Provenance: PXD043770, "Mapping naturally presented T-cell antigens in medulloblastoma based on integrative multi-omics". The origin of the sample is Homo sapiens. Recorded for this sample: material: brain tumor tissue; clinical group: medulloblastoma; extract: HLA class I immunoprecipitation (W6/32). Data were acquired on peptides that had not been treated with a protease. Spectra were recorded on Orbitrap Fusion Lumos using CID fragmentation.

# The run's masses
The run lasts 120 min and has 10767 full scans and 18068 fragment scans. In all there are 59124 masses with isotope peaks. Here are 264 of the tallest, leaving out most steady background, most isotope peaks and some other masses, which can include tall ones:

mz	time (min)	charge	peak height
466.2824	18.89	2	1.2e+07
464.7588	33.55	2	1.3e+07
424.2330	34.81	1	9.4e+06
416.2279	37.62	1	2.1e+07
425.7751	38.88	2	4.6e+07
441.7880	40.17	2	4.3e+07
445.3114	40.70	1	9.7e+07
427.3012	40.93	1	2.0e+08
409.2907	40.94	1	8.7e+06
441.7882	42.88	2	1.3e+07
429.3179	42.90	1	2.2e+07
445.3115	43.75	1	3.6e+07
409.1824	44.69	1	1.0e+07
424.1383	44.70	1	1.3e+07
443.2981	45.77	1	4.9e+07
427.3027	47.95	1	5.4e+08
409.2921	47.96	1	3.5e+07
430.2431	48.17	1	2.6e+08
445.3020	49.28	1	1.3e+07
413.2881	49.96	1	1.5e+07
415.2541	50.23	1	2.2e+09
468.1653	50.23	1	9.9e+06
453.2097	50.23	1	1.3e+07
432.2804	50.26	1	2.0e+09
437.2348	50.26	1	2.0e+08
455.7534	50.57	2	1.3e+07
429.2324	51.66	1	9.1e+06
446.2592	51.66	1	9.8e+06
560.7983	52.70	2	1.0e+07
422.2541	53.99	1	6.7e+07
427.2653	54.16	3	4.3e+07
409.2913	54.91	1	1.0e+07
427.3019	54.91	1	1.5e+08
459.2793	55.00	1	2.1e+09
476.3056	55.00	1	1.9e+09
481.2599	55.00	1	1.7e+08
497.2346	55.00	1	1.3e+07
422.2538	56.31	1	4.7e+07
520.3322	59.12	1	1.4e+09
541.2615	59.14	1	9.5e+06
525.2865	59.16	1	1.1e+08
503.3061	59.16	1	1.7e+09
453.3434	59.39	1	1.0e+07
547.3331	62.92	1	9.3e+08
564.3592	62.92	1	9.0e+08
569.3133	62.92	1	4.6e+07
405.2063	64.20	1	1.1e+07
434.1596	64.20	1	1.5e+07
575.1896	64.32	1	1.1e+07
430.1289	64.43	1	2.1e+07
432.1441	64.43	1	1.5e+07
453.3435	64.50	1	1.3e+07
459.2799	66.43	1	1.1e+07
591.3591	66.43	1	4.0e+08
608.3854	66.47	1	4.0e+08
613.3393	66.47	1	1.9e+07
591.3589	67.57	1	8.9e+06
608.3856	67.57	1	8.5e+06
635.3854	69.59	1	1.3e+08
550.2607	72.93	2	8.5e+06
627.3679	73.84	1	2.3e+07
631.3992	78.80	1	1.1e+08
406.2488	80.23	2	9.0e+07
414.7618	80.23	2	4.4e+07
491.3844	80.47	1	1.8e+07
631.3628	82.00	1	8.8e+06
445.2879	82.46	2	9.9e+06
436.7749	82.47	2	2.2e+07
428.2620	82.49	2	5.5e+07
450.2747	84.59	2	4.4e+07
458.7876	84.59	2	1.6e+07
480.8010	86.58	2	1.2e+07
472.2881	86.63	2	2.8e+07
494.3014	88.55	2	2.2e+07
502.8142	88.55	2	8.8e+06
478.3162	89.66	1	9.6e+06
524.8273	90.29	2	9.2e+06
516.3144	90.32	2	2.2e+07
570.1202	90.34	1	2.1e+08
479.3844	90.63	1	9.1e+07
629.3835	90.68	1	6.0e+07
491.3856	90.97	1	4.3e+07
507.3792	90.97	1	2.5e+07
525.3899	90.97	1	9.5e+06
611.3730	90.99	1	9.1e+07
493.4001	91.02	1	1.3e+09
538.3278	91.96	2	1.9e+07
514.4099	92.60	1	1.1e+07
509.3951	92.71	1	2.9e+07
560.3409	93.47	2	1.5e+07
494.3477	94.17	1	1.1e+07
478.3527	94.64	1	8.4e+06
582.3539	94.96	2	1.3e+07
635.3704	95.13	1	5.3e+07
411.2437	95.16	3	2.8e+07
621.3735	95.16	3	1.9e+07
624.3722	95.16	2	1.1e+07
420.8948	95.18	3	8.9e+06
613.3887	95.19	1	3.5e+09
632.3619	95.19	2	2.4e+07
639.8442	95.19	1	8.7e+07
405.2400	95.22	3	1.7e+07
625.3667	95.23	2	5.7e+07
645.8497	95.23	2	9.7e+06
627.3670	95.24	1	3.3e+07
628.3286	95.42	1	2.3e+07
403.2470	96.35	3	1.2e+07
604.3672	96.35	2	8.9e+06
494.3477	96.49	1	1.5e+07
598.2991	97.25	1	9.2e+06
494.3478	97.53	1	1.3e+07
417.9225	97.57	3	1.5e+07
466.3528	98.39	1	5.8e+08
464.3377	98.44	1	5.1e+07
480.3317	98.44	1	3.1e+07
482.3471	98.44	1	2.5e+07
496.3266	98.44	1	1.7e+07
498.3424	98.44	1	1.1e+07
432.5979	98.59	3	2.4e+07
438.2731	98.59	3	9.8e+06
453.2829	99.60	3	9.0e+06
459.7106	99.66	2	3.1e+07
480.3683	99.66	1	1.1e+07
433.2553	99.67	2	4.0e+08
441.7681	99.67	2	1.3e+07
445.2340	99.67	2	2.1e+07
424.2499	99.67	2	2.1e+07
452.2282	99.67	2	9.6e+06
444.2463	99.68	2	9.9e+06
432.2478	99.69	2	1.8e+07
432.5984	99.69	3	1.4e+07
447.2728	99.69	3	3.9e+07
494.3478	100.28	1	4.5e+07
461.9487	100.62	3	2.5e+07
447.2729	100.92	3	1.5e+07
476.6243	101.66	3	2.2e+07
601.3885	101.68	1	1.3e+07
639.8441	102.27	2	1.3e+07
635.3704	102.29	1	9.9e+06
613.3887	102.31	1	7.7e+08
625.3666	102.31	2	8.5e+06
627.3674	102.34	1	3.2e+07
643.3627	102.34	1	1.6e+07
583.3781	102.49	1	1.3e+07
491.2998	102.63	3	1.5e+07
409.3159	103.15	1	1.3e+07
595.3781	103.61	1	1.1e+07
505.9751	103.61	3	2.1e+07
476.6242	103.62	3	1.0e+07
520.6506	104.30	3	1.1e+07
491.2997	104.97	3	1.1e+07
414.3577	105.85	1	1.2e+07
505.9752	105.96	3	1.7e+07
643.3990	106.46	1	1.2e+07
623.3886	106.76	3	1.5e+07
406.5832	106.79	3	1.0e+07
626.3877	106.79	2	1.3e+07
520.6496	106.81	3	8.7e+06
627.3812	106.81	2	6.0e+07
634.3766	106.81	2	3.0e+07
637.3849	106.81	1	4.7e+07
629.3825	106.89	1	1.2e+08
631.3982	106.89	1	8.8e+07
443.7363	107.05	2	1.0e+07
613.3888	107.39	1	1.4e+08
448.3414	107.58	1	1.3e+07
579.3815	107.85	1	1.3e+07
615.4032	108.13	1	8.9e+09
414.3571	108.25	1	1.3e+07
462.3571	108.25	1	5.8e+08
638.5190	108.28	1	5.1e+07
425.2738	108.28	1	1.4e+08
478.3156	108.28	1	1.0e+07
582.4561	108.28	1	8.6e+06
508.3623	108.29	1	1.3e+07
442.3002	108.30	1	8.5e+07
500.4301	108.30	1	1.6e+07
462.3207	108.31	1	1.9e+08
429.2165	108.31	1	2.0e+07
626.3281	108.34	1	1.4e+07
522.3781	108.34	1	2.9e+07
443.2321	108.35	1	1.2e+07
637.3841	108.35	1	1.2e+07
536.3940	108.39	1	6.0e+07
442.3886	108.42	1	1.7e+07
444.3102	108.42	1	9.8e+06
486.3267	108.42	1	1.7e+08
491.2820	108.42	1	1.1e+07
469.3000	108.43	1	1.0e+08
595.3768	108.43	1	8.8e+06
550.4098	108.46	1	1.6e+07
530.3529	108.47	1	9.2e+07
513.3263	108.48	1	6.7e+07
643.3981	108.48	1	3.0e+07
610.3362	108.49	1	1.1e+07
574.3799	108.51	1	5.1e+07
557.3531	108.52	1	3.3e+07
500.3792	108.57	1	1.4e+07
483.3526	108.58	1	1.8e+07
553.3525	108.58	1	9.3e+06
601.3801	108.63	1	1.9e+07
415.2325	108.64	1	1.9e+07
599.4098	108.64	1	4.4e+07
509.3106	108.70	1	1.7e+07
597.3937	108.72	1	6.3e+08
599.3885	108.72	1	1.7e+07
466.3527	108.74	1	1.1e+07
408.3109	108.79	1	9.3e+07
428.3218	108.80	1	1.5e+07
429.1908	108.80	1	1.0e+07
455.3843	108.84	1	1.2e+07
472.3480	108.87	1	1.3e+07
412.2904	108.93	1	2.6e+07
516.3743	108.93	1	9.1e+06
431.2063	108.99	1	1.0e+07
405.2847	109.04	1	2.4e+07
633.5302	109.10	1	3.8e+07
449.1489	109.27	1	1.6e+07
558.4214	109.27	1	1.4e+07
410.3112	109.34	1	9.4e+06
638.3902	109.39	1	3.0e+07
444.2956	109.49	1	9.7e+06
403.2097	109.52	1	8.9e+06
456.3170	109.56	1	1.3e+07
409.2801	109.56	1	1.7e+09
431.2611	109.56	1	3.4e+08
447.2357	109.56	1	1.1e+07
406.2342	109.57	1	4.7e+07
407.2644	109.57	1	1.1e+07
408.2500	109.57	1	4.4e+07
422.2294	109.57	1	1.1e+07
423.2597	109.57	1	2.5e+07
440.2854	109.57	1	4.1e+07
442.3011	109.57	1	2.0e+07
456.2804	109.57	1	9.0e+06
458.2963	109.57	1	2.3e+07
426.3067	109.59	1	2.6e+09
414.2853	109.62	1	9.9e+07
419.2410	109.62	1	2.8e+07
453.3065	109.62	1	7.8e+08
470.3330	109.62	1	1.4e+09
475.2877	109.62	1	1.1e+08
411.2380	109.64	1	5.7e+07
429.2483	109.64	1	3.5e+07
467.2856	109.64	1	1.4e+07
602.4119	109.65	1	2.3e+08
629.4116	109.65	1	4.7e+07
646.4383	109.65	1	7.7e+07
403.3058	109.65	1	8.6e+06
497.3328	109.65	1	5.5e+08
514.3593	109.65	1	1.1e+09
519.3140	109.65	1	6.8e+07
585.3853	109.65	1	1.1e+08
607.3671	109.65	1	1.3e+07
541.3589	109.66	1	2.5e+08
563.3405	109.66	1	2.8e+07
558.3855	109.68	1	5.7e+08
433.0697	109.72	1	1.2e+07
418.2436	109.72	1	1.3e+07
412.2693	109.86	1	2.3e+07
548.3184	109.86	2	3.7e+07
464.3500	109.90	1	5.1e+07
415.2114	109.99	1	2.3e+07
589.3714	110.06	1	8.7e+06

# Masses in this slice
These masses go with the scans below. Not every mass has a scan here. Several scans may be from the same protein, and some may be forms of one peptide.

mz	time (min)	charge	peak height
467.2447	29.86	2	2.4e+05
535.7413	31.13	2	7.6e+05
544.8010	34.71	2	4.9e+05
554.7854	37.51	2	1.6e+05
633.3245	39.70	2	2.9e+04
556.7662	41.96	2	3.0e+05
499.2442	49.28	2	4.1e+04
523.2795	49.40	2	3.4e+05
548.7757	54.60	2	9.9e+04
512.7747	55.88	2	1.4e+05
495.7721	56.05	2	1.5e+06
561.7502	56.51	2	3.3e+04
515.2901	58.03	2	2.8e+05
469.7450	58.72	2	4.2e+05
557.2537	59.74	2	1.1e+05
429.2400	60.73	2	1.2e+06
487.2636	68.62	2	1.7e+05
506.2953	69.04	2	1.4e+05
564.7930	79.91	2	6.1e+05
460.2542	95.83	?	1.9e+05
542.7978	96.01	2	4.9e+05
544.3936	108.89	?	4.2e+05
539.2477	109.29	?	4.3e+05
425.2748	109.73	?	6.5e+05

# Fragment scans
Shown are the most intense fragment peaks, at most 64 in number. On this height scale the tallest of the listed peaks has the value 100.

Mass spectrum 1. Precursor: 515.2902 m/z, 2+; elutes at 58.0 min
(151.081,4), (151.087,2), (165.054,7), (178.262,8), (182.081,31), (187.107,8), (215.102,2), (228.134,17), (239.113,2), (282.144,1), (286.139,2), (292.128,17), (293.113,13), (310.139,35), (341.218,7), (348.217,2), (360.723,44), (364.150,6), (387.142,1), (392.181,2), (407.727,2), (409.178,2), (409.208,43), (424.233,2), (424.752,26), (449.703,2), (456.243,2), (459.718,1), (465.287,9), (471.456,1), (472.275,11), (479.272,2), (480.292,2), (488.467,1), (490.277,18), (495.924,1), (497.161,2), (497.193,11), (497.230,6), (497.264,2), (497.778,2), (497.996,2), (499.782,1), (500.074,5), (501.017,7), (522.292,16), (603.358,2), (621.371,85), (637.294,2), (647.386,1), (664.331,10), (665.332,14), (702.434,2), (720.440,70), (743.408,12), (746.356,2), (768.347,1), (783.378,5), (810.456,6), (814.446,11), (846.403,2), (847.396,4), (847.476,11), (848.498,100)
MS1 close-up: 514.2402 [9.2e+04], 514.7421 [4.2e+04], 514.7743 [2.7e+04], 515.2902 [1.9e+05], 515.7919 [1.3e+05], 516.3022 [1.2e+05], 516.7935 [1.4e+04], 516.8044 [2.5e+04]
Possible identities: {"HTVGLIVQY": 0.90}
From: Inositol polyphosphate 4-phosphatase type II (INPP4B, O15327)
What each peak is: y1 at 182.08, y2 at 310.14, y3 at 409.21, y4 at 522.29, b2 at 239.11, b6 at 621.37, b7 at 720.44, b7++ at 360.72, b8 at 848.50, b8++ at 424.75, y2-H2O at 292.13, y2-NH3 at 293.11, y3-NH3 at 392.18, b5-H2O at 490.28, b6-H2O at 603.36, b7-H2O at 702.43, int VQ at 228.13, int IVQ at 341.22

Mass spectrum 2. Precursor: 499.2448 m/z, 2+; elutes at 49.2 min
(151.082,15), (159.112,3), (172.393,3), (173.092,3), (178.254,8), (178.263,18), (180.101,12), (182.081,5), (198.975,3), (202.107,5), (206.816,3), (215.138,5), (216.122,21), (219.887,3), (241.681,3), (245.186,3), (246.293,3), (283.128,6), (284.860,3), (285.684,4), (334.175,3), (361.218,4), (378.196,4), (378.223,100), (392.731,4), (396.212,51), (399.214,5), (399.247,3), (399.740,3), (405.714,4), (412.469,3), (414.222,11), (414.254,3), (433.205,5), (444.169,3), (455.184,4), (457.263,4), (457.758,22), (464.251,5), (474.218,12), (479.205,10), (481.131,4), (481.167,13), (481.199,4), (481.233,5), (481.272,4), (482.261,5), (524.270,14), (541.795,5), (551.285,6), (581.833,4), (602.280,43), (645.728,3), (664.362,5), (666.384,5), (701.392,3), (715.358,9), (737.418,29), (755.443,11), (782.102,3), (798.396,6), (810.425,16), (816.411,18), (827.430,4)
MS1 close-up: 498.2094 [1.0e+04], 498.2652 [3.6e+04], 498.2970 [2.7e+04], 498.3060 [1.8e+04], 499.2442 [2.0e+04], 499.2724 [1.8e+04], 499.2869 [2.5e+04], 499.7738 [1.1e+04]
Possible identities: {"ETTAAQLTY": 0.98}
From: Ubiquitin carboxyl-terminal hydrolase MINDY-1 (MINDY1, Q8N5J2)
What each peak is: y1 at 182.08, y2 at 283.13, y3 at 396.21, y4 at 524.27, b5 at 474.22, b6 at 602.28, b7 at 715.36, b8 at 816.41, b8-H2O at 798.40

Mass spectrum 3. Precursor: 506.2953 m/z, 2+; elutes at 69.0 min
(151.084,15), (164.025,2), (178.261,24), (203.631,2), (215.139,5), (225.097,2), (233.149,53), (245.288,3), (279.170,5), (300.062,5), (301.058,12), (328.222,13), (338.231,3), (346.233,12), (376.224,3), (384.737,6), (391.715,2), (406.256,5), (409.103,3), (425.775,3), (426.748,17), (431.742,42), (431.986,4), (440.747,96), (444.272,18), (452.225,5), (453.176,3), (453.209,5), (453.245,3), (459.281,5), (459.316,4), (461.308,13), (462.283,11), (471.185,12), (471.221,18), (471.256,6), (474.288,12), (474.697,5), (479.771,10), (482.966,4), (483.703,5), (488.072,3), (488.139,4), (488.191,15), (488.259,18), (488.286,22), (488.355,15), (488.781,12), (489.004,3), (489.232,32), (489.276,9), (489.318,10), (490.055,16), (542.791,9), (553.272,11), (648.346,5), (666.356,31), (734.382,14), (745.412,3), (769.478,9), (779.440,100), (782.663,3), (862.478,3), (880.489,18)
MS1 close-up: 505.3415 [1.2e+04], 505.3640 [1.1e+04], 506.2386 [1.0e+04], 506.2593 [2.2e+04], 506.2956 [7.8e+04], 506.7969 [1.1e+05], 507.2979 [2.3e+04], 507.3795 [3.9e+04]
Possible identities: {"SHNLTLLTL": 0.95}
From: Platelet glycoprotein V (GP5, P40197)
What each peak is: y2 at 233.15, y3 at 346.23, y4 at 459.32, b2 at 225.10, b4 at 452.23, b5 at 553.27, b6 at 666.36, b7 at 779.44, b8 at 880.49, b8++ at 440.75, y2-H2O at 215.14, y3-H2O at 328.22, y7-H2O at 769.48, b6-H2O at 648.35, b8-H2O at 862.48, b8-H2O++ at 431.74

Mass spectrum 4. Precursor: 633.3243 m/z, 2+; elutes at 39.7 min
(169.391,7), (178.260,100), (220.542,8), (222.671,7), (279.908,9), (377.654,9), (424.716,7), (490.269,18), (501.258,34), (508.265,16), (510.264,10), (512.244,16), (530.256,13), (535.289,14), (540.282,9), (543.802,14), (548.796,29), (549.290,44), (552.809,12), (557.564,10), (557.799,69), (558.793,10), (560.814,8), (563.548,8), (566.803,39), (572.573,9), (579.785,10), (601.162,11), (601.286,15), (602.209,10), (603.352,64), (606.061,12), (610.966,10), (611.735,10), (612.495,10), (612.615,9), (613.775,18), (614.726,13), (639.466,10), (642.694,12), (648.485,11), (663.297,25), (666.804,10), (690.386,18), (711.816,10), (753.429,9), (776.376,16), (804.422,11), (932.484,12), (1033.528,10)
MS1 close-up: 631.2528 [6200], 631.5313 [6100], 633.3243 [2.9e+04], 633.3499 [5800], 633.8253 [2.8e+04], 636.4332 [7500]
Possible identities: {"M(+15.99)KTILSNQTVD": 0.95}
From: Large ribosomal subunit protein uL6 (RPL9, P32969)
What each peak is: y6 at 663.30, y7 at 776.38, b4 at 490.27, b5 at 603.35, b6 at 690.39, b7 at 804.42, b8 at 932.48, b9 at 1033.53, b10++ at 566.80, b9-H2O++ at 508.27, b10-H2O++ at 557.80

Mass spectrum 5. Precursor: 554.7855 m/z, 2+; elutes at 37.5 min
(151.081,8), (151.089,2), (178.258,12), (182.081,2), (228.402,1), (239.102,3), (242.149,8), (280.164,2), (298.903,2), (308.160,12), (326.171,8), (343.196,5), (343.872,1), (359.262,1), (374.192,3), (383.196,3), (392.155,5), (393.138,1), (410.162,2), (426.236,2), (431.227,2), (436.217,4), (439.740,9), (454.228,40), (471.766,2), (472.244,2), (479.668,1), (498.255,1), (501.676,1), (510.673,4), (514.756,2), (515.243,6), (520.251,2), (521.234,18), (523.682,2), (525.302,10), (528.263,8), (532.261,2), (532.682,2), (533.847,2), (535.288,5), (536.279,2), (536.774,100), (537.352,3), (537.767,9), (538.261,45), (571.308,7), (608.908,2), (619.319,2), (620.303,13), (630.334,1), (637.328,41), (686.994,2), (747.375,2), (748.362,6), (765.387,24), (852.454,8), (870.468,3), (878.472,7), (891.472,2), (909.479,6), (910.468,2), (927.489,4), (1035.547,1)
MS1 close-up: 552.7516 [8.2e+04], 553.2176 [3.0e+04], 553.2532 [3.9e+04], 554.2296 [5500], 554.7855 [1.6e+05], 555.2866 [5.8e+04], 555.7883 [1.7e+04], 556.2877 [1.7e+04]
Possible identities: {"ETIQVKGNGY": 0.99}
From: Platelet-derived growth factor D (PDGFD, Q9GZP0)
What each peak is: y1 at 182.08, y2 at 239.10, y4 at 410.16, y5 at 538.26, y6 at 637.33, y7 at 765.39, y7++ at 383.20, y8 at 878.47, y8++ at 439.74, b4 at 472.24, b5 at 571.31, b8 at 870.47, b9 at 927.49, y4-H2O at 392.16, y4-NH3 at 393.14, y5-NH3 at 521.23, y6-NH3 at 620.30, y7-NH3 at 748.36, y8-NH3++ at 431.23, b3-H2O at 326.17, b4-H2O at 454.23, b8-H2O at 852.45, b9-H2O at 909.48, b9-NH3 at 910.47, int IQ at 242.15, int TIQ at 343.20

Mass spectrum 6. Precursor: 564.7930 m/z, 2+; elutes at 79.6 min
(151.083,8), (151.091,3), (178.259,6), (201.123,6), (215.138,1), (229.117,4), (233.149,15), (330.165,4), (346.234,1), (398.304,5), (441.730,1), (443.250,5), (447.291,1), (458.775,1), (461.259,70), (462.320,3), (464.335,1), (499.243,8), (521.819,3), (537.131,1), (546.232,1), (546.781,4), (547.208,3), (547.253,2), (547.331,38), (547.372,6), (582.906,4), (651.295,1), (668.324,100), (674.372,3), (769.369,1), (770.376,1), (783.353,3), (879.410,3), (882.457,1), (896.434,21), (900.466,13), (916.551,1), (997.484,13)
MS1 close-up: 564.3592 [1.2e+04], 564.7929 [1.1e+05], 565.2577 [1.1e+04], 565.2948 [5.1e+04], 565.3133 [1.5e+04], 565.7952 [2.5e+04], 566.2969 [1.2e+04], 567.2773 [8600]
Possible identities: {"DIPENVDITL": 0.99}
From: Large ribosomal subunit protein uL6 (RPL9, P32969)
What each peak is: y2 at 233.15, y3 at 346.23, y4 at 461.26, y6 at 674.37, y8 at 900.47, b2 at 229.12, b6 at 668.32, b7 at 783.35, b8 at 896.43, b9 at 997.48, y2-H2O at 215.14, y4-H2O at 443.25, y8-H2O at 882.46, b6-NH3 at 651.30, b8-NH3 at 879.41, a2 at 201.12, int DIT at 330.17

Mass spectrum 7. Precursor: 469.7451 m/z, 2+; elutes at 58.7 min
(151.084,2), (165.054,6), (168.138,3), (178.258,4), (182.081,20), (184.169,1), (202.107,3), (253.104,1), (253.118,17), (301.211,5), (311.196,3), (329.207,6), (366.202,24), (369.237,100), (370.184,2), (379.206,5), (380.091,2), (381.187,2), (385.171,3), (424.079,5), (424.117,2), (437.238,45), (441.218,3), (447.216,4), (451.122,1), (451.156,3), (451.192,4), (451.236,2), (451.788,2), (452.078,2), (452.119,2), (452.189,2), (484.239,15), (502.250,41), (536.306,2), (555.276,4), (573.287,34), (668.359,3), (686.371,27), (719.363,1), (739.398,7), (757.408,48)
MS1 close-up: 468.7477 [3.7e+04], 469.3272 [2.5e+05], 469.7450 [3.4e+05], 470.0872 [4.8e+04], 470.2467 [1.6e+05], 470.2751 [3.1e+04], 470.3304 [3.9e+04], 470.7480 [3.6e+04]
Possible identities: {"ETTAVALAY": 0.99}
From: Heat shock 70 kDa protein 4 (HSPA4, P34932) (or a close relative)
What each peak is: y1 at 182.08, y2 at 253.12, y3 at 366.20, y4 at 437.24, y5 at 536.31, b5 at 502.25, b6 at 573.29, b7 at 686.37, b8 at 757.41, b4-H2O at 385.17, b5-H2O at 484.24, b6-H2O at 555.28, b7-H2O at 668.36, b8-H2O at 739.40

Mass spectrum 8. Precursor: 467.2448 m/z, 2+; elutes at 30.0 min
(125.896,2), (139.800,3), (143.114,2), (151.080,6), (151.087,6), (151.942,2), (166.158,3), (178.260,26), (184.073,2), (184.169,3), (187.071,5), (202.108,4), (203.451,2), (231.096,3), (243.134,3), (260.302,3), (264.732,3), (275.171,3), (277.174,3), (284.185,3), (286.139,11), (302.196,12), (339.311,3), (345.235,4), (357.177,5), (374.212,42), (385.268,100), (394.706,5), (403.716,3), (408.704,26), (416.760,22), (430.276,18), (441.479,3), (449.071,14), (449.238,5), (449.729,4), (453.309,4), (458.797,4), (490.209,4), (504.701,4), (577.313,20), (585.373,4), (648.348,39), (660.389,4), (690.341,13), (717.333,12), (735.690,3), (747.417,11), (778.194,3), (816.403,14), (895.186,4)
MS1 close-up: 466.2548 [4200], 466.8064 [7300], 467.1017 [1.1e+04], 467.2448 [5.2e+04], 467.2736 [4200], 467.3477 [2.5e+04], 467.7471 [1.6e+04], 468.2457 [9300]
Possible identities: {"GEVAM(+15.99)GRVV": 0.99}
From: Protein RRP5 homolog (PDCD11, Q14690)
What each peak is: y4 at 430.28, y5 at 577.31, y6 at 648.35, y7 at 747.42, y7++ at 374.21, b2 at 187.07, b3 at 286.14, b4 at 357.18, b7 at 717.33, b8 at 816.40, b8++ at 408.70

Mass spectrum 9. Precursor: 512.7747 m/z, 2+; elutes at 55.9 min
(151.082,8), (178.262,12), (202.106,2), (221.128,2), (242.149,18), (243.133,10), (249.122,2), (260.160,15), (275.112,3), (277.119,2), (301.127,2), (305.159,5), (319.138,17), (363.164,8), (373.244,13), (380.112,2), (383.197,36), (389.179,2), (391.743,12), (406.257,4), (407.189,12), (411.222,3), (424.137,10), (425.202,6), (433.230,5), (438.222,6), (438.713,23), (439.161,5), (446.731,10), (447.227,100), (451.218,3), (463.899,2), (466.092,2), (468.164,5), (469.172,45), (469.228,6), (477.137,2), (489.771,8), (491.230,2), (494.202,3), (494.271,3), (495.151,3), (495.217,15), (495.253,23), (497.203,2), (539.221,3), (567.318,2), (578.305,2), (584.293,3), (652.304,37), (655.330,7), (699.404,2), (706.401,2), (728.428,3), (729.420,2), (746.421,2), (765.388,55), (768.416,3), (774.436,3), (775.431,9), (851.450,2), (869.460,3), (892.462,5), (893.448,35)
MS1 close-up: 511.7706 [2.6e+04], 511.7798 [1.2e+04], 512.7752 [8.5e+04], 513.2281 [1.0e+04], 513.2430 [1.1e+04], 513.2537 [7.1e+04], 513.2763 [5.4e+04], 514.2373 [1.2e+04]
Possible identities: {"SHAENILQI": 0.90}
From: Kelch-like protein 24 (KLHL24, Q6TFL4)
What each peak is: y2 at 260.16, y3 at 373.24, y6 at 729.42, b5 at 539.22, b6 at 652.30, b7 at 765.39, b7++ at 383.20, b8 at 893.45, b8++ at 447.23, y2-H2O at 242.15, y2-NH3 at 243.13, b8-H2O++ at 438.22, b8-NH3++ at 438.71

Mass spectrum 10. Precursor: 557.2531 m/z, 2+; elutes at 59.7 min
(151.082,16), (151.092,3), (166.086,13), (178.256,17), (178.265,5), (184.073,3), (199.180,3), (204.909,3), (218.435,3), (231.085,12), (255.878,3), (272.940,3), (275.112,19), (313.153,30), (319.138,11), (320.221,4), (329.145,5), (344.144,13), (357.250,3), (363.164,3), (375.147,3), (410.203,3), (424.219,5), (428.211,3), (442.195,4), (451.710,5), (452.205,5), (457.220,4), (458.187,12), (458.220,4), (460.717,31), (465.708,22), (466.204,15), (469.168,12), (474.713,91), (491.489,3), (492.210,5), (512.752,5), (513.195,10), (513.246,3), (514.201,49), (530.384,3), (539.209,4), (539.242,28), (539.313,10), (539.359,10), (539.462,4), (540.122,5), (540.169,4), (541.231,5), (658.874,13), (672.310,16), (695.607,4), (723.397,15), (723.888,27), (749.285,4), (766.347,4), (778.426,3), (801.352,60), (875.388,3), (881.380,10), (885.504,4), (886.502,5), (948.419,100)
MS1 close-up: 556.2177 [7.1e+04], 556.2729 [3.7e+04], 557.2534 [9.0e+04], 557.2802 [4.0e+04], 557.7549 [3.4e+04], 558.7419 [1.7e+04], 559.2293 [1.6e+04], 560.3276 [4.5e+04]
Possible identities: {"THFASQEFF": 0.99}
From: ADAMTS-like protein 2 (ADAMTSL2, Q86TH1)
What each peak is: y1 at 166.09, y2 at 313.15, y3 at 442.20, y7 at 875.39, b4 at 457.22, b6 at 672.31, b7 at 801.35, b8 at 948.42, b8++ at 474.71, b8-H2O++ at 465.71, b8-NH3++ at 466.20, int SQEF at 492.21

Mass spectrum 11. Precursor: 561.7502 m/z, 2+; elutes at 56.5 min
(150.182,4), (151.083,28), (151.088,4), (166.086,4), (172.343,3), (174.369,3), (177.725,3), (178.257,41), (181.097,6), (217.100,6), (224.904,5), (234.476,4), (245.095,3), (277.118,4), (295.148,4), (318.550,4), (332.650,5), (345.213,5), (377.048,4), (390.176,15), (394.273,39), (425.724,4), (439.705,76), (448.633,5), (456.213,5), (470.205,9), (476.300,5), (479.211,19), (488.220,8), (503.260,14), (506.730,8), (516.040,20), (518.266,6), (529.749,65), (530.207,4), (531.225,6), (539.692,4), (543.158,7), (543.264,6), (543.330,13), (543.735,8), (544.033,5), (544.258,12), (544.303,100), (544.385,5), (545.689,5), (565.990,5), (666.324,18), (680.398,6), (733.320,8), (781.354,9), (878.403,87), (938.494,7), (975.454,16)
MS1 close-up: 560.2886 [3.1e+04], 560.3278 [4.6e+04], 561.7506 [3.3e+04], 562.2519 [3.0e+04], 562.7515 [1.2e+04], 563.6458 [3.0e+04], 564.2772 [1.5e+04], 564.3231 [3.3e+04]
Possible identities: {"M(+15.99)PPDYISHF": 0.99}
From: Inositol polyphosphate 4-phosphatase type II (INPP4B, O15327)
What each peak is: y1 at 166.09, y3 at 390.18, y4 at 503.26, y5 at 666.32, y6 at 781.35, y7 at 878.40, y7++ at 439.71, y8 at 975.45, b2 at 245.10, b6 at 733.32, b8++ at 479.21, b2-CH4SO at 181.10, b8-H2O++ at 470.21, a2 at 217.10, parent-CH4SO++ at 529.75

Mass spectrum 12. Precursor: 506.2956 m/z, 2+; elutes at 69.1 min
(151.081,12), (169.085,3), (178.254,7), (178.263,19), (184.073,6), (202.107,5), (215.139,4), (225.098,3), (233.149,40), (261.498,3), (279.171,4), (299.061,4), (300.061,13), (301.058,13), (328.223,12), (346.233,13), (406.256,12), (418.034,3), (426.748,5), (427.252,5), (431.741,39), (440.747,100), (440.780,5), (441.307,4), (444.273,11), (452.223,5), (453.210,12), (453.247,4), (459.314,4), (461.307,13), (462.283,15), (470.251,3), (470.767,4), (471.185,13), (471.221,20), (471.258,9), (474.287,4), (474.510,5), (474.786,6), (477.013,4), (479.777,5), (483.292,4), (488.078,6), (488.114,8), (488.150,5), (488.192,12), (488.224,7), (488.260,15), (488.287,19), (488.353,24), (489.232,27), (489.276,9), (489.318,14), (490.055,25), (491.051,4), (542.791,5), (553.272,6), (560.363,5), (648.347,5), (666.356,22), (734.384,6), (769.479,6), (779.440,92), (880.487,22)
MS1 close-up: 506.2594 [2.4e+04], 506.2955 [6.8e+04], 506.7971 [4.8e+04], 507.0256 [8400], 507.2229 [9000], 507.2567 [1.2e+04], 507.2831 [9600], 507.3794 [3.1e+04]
The same precursor as scan 3 and at about the same time. Recurring here: that scan's b5, b6, b7, b8, b8++, y2, y3 and y4.
Possible identities: {"SHNLTLLTL": 0.95}
From: Platelet glycoprotein V (GP5, P40197)
What each peak is: y2 at 233.15, y3 at 346.23, y4 at 459.31, y5 at 560.36, b2 at 225.10, b4 at 452.22, b5 at 553.27, b6 at 666.36, b7 at 779.44, b8 at 880.49, b8++ at 440.75, y2-H2O at 215.14, y3-H2O at 328.22, y4-H2O at 441.31, y7-H2O at 769.48, b6-H2O at 648.35, b8-H2O++ at 431.74

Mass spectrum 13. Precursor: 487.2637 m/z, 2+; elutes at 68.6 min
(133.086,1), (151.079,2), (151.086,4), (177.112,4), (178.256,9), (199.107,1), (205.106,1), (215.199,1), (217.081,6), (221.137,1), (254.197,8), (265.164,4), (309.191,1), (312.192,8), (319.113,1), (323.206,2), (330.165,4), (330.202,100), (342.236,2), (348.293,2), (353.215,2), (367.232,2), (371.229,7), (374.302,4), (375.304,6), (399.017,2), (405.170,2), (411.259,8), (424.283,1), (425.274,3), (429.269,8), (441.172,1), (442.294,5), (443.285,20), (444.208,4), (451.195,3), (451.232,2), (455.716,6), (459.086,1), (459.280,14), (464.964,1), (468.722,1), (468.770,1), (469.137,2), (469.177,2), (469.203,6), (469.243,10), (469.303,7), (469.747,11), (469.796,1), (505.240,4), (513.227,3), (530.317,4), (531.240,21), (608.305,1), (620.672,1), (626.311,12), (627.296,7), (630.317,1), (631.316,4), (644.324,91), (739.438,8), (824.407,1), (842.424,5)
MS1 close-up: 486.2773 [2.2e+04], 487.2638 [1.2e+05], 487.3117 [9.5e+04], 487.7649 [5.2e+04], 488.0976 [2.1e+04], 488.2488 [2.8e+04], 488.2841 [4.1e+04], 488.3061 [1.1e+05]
Possible identities: {"SEINSLPTI": 0.99}
From: Nucleolar protein 10 (NOL10, Q9BSC4)
What each peak is: y3 at 330.20, y4 at 443.29, y5 at 530.32, b2 at 217.08, b3 at 330.17, b4 at 444.21, b5 at 531.24, b6 at 644.32, b8 at 842.42, y3-H2O at 312.19, y4-H2O at 425.27, y7-H2O at 739.44, b5-H2O at 513.23, b6-H2O at 626.31, b6-NH3 at 627.30, b8-H2O at 824.41, int PT at 199.11

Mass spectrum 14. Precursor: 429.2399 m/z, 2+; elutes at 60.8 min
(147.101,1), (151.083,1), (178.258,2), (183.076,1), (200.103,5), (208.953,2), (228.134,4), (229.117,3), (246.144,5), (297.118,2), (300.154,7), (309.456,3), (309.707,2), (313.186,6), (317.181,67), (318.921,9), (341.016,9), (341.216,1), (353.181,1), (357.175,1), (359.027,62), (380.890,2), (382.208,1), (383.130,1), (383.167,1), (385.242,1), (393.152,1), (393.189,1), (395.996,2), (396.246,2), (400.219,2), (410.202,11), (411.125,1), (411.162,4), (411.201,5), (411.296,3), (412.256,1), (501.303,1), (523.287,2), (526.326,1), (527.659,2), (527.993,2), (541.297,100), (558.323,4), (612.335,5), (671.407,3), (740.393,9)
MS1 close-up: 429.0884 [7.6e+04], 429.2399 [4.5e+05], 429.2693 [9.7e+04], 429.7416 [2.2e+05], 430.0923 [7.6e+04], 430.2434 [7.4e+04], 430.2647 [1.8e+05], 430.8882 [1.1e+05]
Possible identities: {"GELGAIAQV": 0.99}
From: Dihydropyrimidinase-related protein 3 (DPYSL3, Q14195)
What each peak is: y2 at 246.14, y3 at 317.18, y5 at 501.30, y6 at 558.32, y7 at 671.41, b3 at 300.15, b4 at 357.18, b6 at 541.30, b7 at 612.34, b8 at 740.39, y2-H2O at 228.13, y2-NH3 at 229.12, y4-H2O at 412.26, b5-H2O at 410.20, b6-H2O at 523.29, int AQ at 200.10, int IAQ at 313.19

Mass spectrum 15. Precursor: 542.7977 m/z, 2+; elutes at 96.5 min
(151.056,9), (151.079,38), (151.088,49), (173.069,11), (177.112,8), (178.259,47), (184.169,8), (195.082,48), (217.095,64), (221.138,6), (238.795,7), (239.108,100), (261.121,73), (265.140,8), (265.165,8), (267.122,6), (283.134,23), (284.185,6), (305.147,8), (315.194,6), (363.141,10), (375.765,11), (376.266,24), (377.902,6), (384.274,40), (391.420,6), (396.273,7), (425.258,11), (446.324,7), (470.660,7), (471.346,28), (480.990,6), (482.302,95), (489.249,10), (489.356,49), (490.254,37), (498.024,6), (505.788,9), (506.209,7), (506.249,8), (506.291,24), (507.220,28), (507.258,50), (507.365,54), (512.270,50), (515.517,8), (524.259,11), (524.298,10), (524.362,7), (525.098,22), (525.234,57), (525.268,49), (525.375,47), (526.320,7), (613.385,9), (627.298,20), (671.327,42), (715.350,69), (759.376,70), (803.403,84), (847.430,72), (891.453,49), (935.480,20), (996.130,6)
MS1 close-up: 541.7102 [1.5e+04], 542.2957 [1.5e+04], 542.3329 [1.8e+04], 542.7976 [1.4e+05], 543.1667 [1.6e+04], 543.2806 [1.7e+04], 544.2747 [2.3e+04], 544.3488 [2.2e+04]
Possible identities: unknown

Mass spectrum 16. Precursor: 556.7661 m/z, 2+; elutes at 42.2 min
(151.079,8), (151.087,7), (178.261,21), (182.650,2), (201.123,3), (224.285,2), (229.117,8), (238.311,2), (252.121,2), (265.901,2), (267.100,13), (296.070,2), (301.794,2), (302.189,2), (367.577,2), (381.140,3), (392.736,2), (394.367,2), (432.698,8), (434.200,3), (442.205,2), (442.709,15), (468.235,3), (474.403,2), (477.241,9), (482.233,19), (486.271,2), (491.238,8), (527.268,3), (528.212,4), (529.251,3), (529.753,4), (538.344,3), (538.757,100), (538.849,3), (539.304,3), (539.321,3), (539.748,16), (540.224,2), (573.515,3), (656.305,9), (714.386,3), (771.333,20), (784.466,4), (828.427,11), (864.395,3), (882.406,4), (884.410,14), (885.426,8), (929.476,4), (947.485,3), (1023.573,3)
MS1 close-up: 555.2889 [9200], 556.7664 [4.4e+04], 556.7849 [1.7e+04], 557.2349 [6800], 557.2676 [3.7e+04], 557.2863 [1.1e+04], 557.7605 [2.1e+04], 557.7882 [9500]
Possible identities: {"EVIDKFNTM(+15.99)": 0.99}
From: Phosphatidylinositol 3,4,5-trisphosphate-dependent Rac exchanger 2 protein (PREX2, Q70Z35)
What each peak is: y2 at 267.10, y3 at 381.14, y4 at 528.21, y5 at 656.31, y6 at 771.33, y7 at 884.41, y7++ at 442.71, b2 at 229.12, b8 at 947.49, y7-NH3++ at 434.20, b6-H2O at 714.39, b7-H2O at 828.43, b8-H2O at 929.48, a2 at 201.12

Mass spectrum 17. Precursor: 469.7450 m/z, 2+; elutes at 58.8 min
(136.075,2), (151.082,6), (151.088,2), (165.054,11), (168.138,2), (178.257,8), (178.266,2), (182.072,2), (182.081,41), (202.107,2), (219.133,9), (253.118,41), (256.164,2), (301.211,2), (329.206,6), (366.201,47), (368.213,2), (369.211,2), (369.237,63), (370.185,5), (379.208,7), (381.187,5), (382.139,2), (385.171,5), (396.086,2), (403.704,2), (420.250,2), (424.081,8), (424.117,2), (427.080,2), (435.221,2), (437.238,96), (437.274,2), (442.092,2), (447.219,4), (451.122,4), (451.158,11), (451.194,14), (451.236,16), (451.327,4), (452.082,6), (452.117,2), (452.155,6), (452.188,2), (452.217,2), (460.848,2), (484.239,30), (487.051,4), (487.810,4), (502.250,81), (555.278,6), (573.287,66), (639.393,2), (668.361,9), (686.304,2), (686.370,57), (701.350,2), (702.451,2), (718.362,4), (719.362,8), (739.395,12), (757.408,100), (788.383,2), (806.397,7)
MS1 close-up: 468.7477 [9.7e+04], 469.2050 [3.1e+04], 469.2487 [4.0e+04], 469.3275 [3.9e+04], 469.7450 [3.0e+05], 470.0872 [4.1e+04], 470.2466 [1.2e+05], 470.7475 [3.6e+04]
The same precursor as scan 7 and at about the same time. The peaks in common include scan 7's b5, b6, b7, b8, y1, y2, y3 and y4.
Possible identities: {"ETTAVALAY": 0.99}
From: Heat shock 70 kDa protein 4 (HSPA4, P34932) (or a close relative)
What each peak is: y1 at 182.08, y2 at 253.12, y3 at 366.20, y4 at 437.24, b5 at 502.25, b6 at 573.29, b7 at 686.37, b8 at 757.41, b4-H2O at 385.17, b5-H2O at 484.24, b6-H2O at 555.28, b7-H2O at 668.36, b8-H2O at 739.40, int ALA at 256.16, Y immonium at 136.08

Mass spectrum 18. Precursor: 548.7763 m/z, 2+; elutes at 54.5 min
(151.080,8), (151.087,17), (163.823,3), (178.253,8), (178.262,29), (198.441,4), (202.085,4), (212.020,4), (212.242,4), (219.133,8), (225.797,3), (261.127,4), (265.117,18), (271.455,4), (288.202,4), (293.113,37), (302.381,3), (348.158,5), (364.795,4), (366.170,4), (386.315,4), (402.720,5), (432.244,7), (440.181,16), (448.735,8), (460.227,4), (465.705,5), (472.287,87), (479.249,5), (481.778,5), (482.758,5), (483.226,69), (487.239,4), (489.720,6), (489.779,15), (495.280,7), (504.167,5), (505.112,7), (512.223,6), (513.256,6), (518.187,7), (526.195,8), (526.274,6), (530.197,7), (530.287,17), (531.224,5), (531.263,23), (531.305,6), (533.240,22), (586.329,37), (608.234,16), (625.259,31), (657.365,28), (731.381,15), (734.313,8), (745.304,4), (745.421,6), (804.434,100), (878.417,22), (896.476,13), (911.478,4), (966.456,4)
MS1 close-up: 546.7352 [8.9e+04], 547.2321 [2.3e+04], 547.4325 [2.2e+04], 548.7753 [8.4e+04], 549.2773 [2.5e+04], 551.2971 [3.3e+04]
Possible identities: {"YEFANPSRL": 0.99}
From: Heat shock protein beta-2 (HSPB2, Q16082)
What each peak is: y2 at 288.20, y4 at 472.29, y5 at 586.33, y6 at 657.37, y7 at 804.43, y7++ at 402.72, b2 at 293.11, b3 at 440.18, b5 at 625.26, b8++ at 483.23, b5-NH3 at 608.23, a2 at 265.12

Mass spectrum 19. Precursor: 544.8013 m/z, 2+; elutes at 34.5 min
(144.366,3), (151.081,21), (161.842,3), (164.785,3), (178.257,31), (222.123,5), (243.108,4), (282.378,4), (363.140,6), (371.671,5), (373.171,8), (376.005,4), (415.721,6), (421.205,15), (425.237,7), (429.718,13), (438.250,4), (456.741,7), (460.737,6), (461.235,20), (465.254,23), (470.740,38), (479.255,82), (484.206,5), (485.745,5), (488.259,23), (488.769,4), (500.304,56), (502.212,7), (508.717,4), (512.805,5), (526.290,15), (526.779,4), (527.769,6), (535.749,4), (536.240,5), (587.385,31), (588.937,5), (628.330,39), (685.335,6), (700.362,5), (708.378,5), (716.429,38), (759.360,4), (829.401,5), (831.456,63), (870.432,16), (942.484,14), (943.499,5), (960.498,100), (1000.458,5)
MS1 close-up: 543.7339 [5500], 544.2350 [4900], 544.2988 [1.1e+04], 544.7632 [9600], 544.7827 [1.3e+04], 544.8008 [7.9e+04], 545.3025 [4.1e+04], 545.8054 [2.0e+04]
Possible identities: {"KEDQQTVLK": 0.95}
From: Nucleolar protein 10 (NOL10, Q9BSC4)
What each peak is: y6 at 716.43, y7 at 831.46, y8 at 960.50, b3 at 373.17, b7 at 829.40, b8 at 942.48, b4-NH3 at 484.21

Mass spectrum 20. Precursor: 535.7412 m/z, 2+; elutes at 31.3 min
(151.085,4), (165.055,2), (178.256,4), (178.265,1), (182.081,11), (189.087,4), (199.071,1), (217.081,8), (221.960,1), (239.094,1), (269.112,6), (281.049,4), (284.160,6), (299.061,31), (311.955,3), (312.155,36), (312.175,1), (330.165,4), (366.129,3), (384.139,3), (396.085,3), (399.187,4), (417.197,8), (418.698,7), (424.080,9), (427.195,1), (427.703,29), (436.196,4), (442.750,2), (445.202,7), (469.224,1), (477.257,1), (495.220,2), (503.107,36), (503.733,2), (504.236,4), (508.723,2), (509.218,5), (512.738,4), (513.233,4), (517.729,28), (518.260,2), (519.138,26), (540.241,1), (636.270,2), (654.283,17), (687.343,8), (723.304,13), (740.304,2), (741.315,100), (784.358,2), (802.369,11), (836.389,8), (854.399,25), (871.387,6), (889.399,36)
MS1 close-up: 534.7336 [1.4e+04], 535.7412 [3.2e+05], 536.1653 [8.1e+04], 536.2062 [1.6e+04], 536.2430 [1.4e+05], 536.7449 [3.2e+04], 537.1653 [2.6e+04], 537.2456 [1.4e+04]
Possible identities: {"DTISNRDSY": 0.99}
From: Phosphatidylinositol 3,4,5-trisphosphate-dependent Rac exchanger 2 protein (PREX2, Q70Z35)
What each peak is: y1 at 182.08, y2 at 269.11, y3 at 384.14, y4 at 540.24, y5 at 654.28, y6 at 741.32, y7 at 854.40, y7++ at 427.70, b2 at 217.08, b3 at 330.17, b4 at 417.20, b6 at 687.34, b7 at 802.37, b8 at 889.40, b8++ at 445.20, y3-H2O at 366.13, y5-H2O at 636.27, y6-H2O at 723.30, y7-H2O at 836.39, y7-H2O++ at 418.70, y8-H2O++ at 469.22, b2-H2O at 199.07, b3-H2O at 312.16, b4-H2O at 399.19, b5-H2O at 513.23, b7-H2O at 784.36, b8-H2O at 871.39, b8-H2O++ at 436.20, a2 at 189.09

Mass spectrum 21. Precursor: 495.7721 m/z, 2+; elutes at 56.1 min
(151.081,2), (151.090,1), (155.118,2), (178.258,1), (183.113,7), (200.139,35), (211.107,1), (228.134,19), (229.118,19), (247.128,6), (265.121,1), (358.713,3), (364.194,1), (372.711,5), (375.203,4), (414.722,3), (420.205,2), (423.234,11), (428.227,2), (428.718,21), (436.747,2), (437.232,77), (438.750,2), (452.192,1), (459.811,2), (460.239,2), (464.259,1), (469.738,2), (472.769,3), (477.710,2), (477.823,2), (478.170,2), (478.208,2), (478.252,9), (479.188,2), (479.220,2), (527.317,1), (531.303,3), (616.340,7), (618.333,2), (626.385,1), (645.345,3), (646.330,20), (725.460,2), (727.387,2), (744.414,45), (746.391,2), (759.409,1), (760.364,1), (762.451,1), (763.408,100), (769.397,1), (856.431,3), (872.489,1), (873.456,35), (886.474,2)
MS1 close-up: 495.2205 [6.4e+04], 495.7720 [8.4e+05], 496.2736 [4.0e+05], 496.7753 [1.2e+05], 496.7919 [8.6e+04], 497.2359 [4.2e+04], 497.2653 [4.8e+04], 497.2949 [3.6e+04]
Possible identities: {"NIFRNVEV": 0.99}
From: Ras-related GTP-binding protein A (RRAGA, Q7L523) (or a close relative)
What each peak is: y2 at 247.13, y4 at 460.24, y5 at 616.34, y6 at 763.41, y7++ at 438.75, b2 at 228.13, b3 at 375.20, b4 at 531.30, b5 at 645.35, b6 at 744.41, b6++ at 372.71, b7 at 873.46, b7++ at 437.23, y2-H2O at 229.12, b2-NH3 at 211.11, b6-NH3 at 727.39, b6-NH3++ at 364.19, b7-NH3 at 856.43, b7-H2O++ at 428.23, b7-NH3++ at 428.72, a2 at 200.14

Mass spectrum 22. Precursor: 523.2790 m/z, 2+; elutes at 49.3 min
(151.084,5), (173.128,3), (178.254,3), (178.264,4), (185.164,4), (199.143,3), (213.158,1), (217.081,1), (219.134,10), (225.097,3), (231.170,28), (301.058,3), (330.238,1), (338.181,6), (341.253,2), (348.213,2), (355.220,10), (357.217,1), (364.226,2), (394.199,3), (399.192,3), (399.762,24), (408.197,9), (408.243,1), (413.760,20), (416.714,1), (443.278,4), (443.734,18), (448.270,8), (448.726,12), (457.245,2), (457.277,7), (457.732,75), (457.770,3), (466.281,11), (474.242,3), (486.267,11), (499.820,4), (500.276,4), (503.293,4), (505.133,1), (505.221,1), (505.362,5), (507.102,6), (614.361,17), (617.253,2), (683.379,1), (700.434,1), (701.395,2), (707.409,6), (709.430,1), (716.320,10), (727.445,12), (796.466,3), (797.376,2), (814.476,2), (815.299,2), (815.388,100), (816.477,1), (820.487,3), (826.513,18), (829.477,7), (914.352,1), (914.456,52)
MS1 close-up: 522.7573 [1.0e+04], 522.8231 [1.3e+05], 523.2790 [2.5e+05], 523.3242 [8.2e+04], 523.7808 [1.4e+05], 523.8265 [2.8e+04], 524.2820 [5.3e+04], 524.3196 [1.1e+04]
Possible identities: {"SEEDRVVVI": 0.98}
From: Thioredoxin-like protein 4A (TXNL4A, P83876)
What each peak is: y2 at 231.17, y3 at 330.24, y6 at 700.43, y7 at 829.48, b2 at 217.08, b5 at 617.25, b6 at 716.32, b7 at 815.39, b7++ at 408.20, b8 at 914.46, b8++ at 457.73, y2-H2O at 213.16, b7-H2O at 797.38, b7-H2O++ at 399.19, b8-H2O++ at 448.73, int VV at 199.14
Probably mixed in: RESIKLVSI/2 at m/z 522.82, with y2 at 219.13, b4 at 486.27, b5 at 614.36, b6 at 727.45, b7 at 826.51

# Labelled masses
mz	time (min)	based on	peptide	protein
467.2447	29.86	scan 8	GEVAM(+15.99)GRVV	PDCD11
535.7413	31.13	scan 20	DTISNRDSY	PREX2
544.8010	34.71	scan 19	KEDQQTVLK	NOL10
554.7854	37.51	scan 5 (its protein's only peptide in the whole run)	ETIQVKGNGY	PDGFD (rests on one peptide)
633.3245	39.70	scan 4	M(+15.99)KTILSNQTVD	RPL9
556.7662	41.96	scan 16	EVIDKFNTM(+15.99)	PREX2
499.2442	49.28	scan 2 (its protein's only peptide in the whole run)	ETTAAQLTY	MINDY1 (rests on one peptide)
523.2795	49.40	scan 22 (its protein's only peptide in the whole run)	SEEDRVVVI	TXNL4A (rests on one peptide)
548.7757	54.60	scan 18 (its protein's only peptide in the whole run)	YEFANPSRL	HSPB2 (rests on one peptide)
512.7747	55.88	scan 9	SHAENILQI	KLHL24
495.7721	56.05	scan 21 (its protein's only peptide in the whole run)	NIFRNVEV	RRAGA (or a close relative) (rests on one peptide)
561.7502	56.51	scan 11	M(+15.99)PPDYISHF	INPP4B
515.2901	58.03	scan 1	HTVGLIVQY	INPP4B
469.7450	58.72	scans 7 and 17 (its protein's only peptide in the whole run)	ETTAVALAY	HSPA4 (or a close relative) (rests on one peptide)
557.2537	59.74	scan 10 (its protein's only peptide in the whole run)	THFASQEFF	ADAMTSL2 (rests on one peptide)
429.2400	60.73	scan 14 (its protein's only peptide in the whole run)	GELGAIAQV	DPYSL3 (rests on one peptide)
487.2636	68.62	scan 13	SEINSLPTI	NOL10
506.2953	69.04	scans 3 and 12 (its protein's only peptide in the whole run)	SHNLTLLTL	GP5 (rests on one peptide)
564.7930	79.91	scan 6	DIPENVDITL	RPL9
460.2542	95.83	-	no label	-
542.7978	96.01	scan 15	no label	-
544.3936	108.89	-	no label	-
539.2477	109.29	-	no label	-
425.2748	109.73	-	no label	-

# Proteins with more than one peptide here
- Scans 1 and 11: 2 peptides of Inositol polyphosphate 4-phosphatase type II (INPP4B, O15327). These scans cover residues 657-665 and 788-796 of its 924 residues.
- Scans 4 and 6: 2 peptides of Large ribosomal subunit protein uL6 (RPL9, P32969). These scans cover residues 1-20 of its 192 residues.
- Scans 13 and 19: 2 peptides of Nucleolar protein 10 (NOL10, Q9BSC4). These scans cover residues 225-233 and 581-589 of its 688 residues.
- Scans 16 and 20: 2 peptides of Phosphatidylinositol 3,4,5-trisphosphate-dependent Rac exchanger 2 protein (PREX2, Q70Z35). These scans cover residues 790-798 and 1100-1108 of its 1606 residues.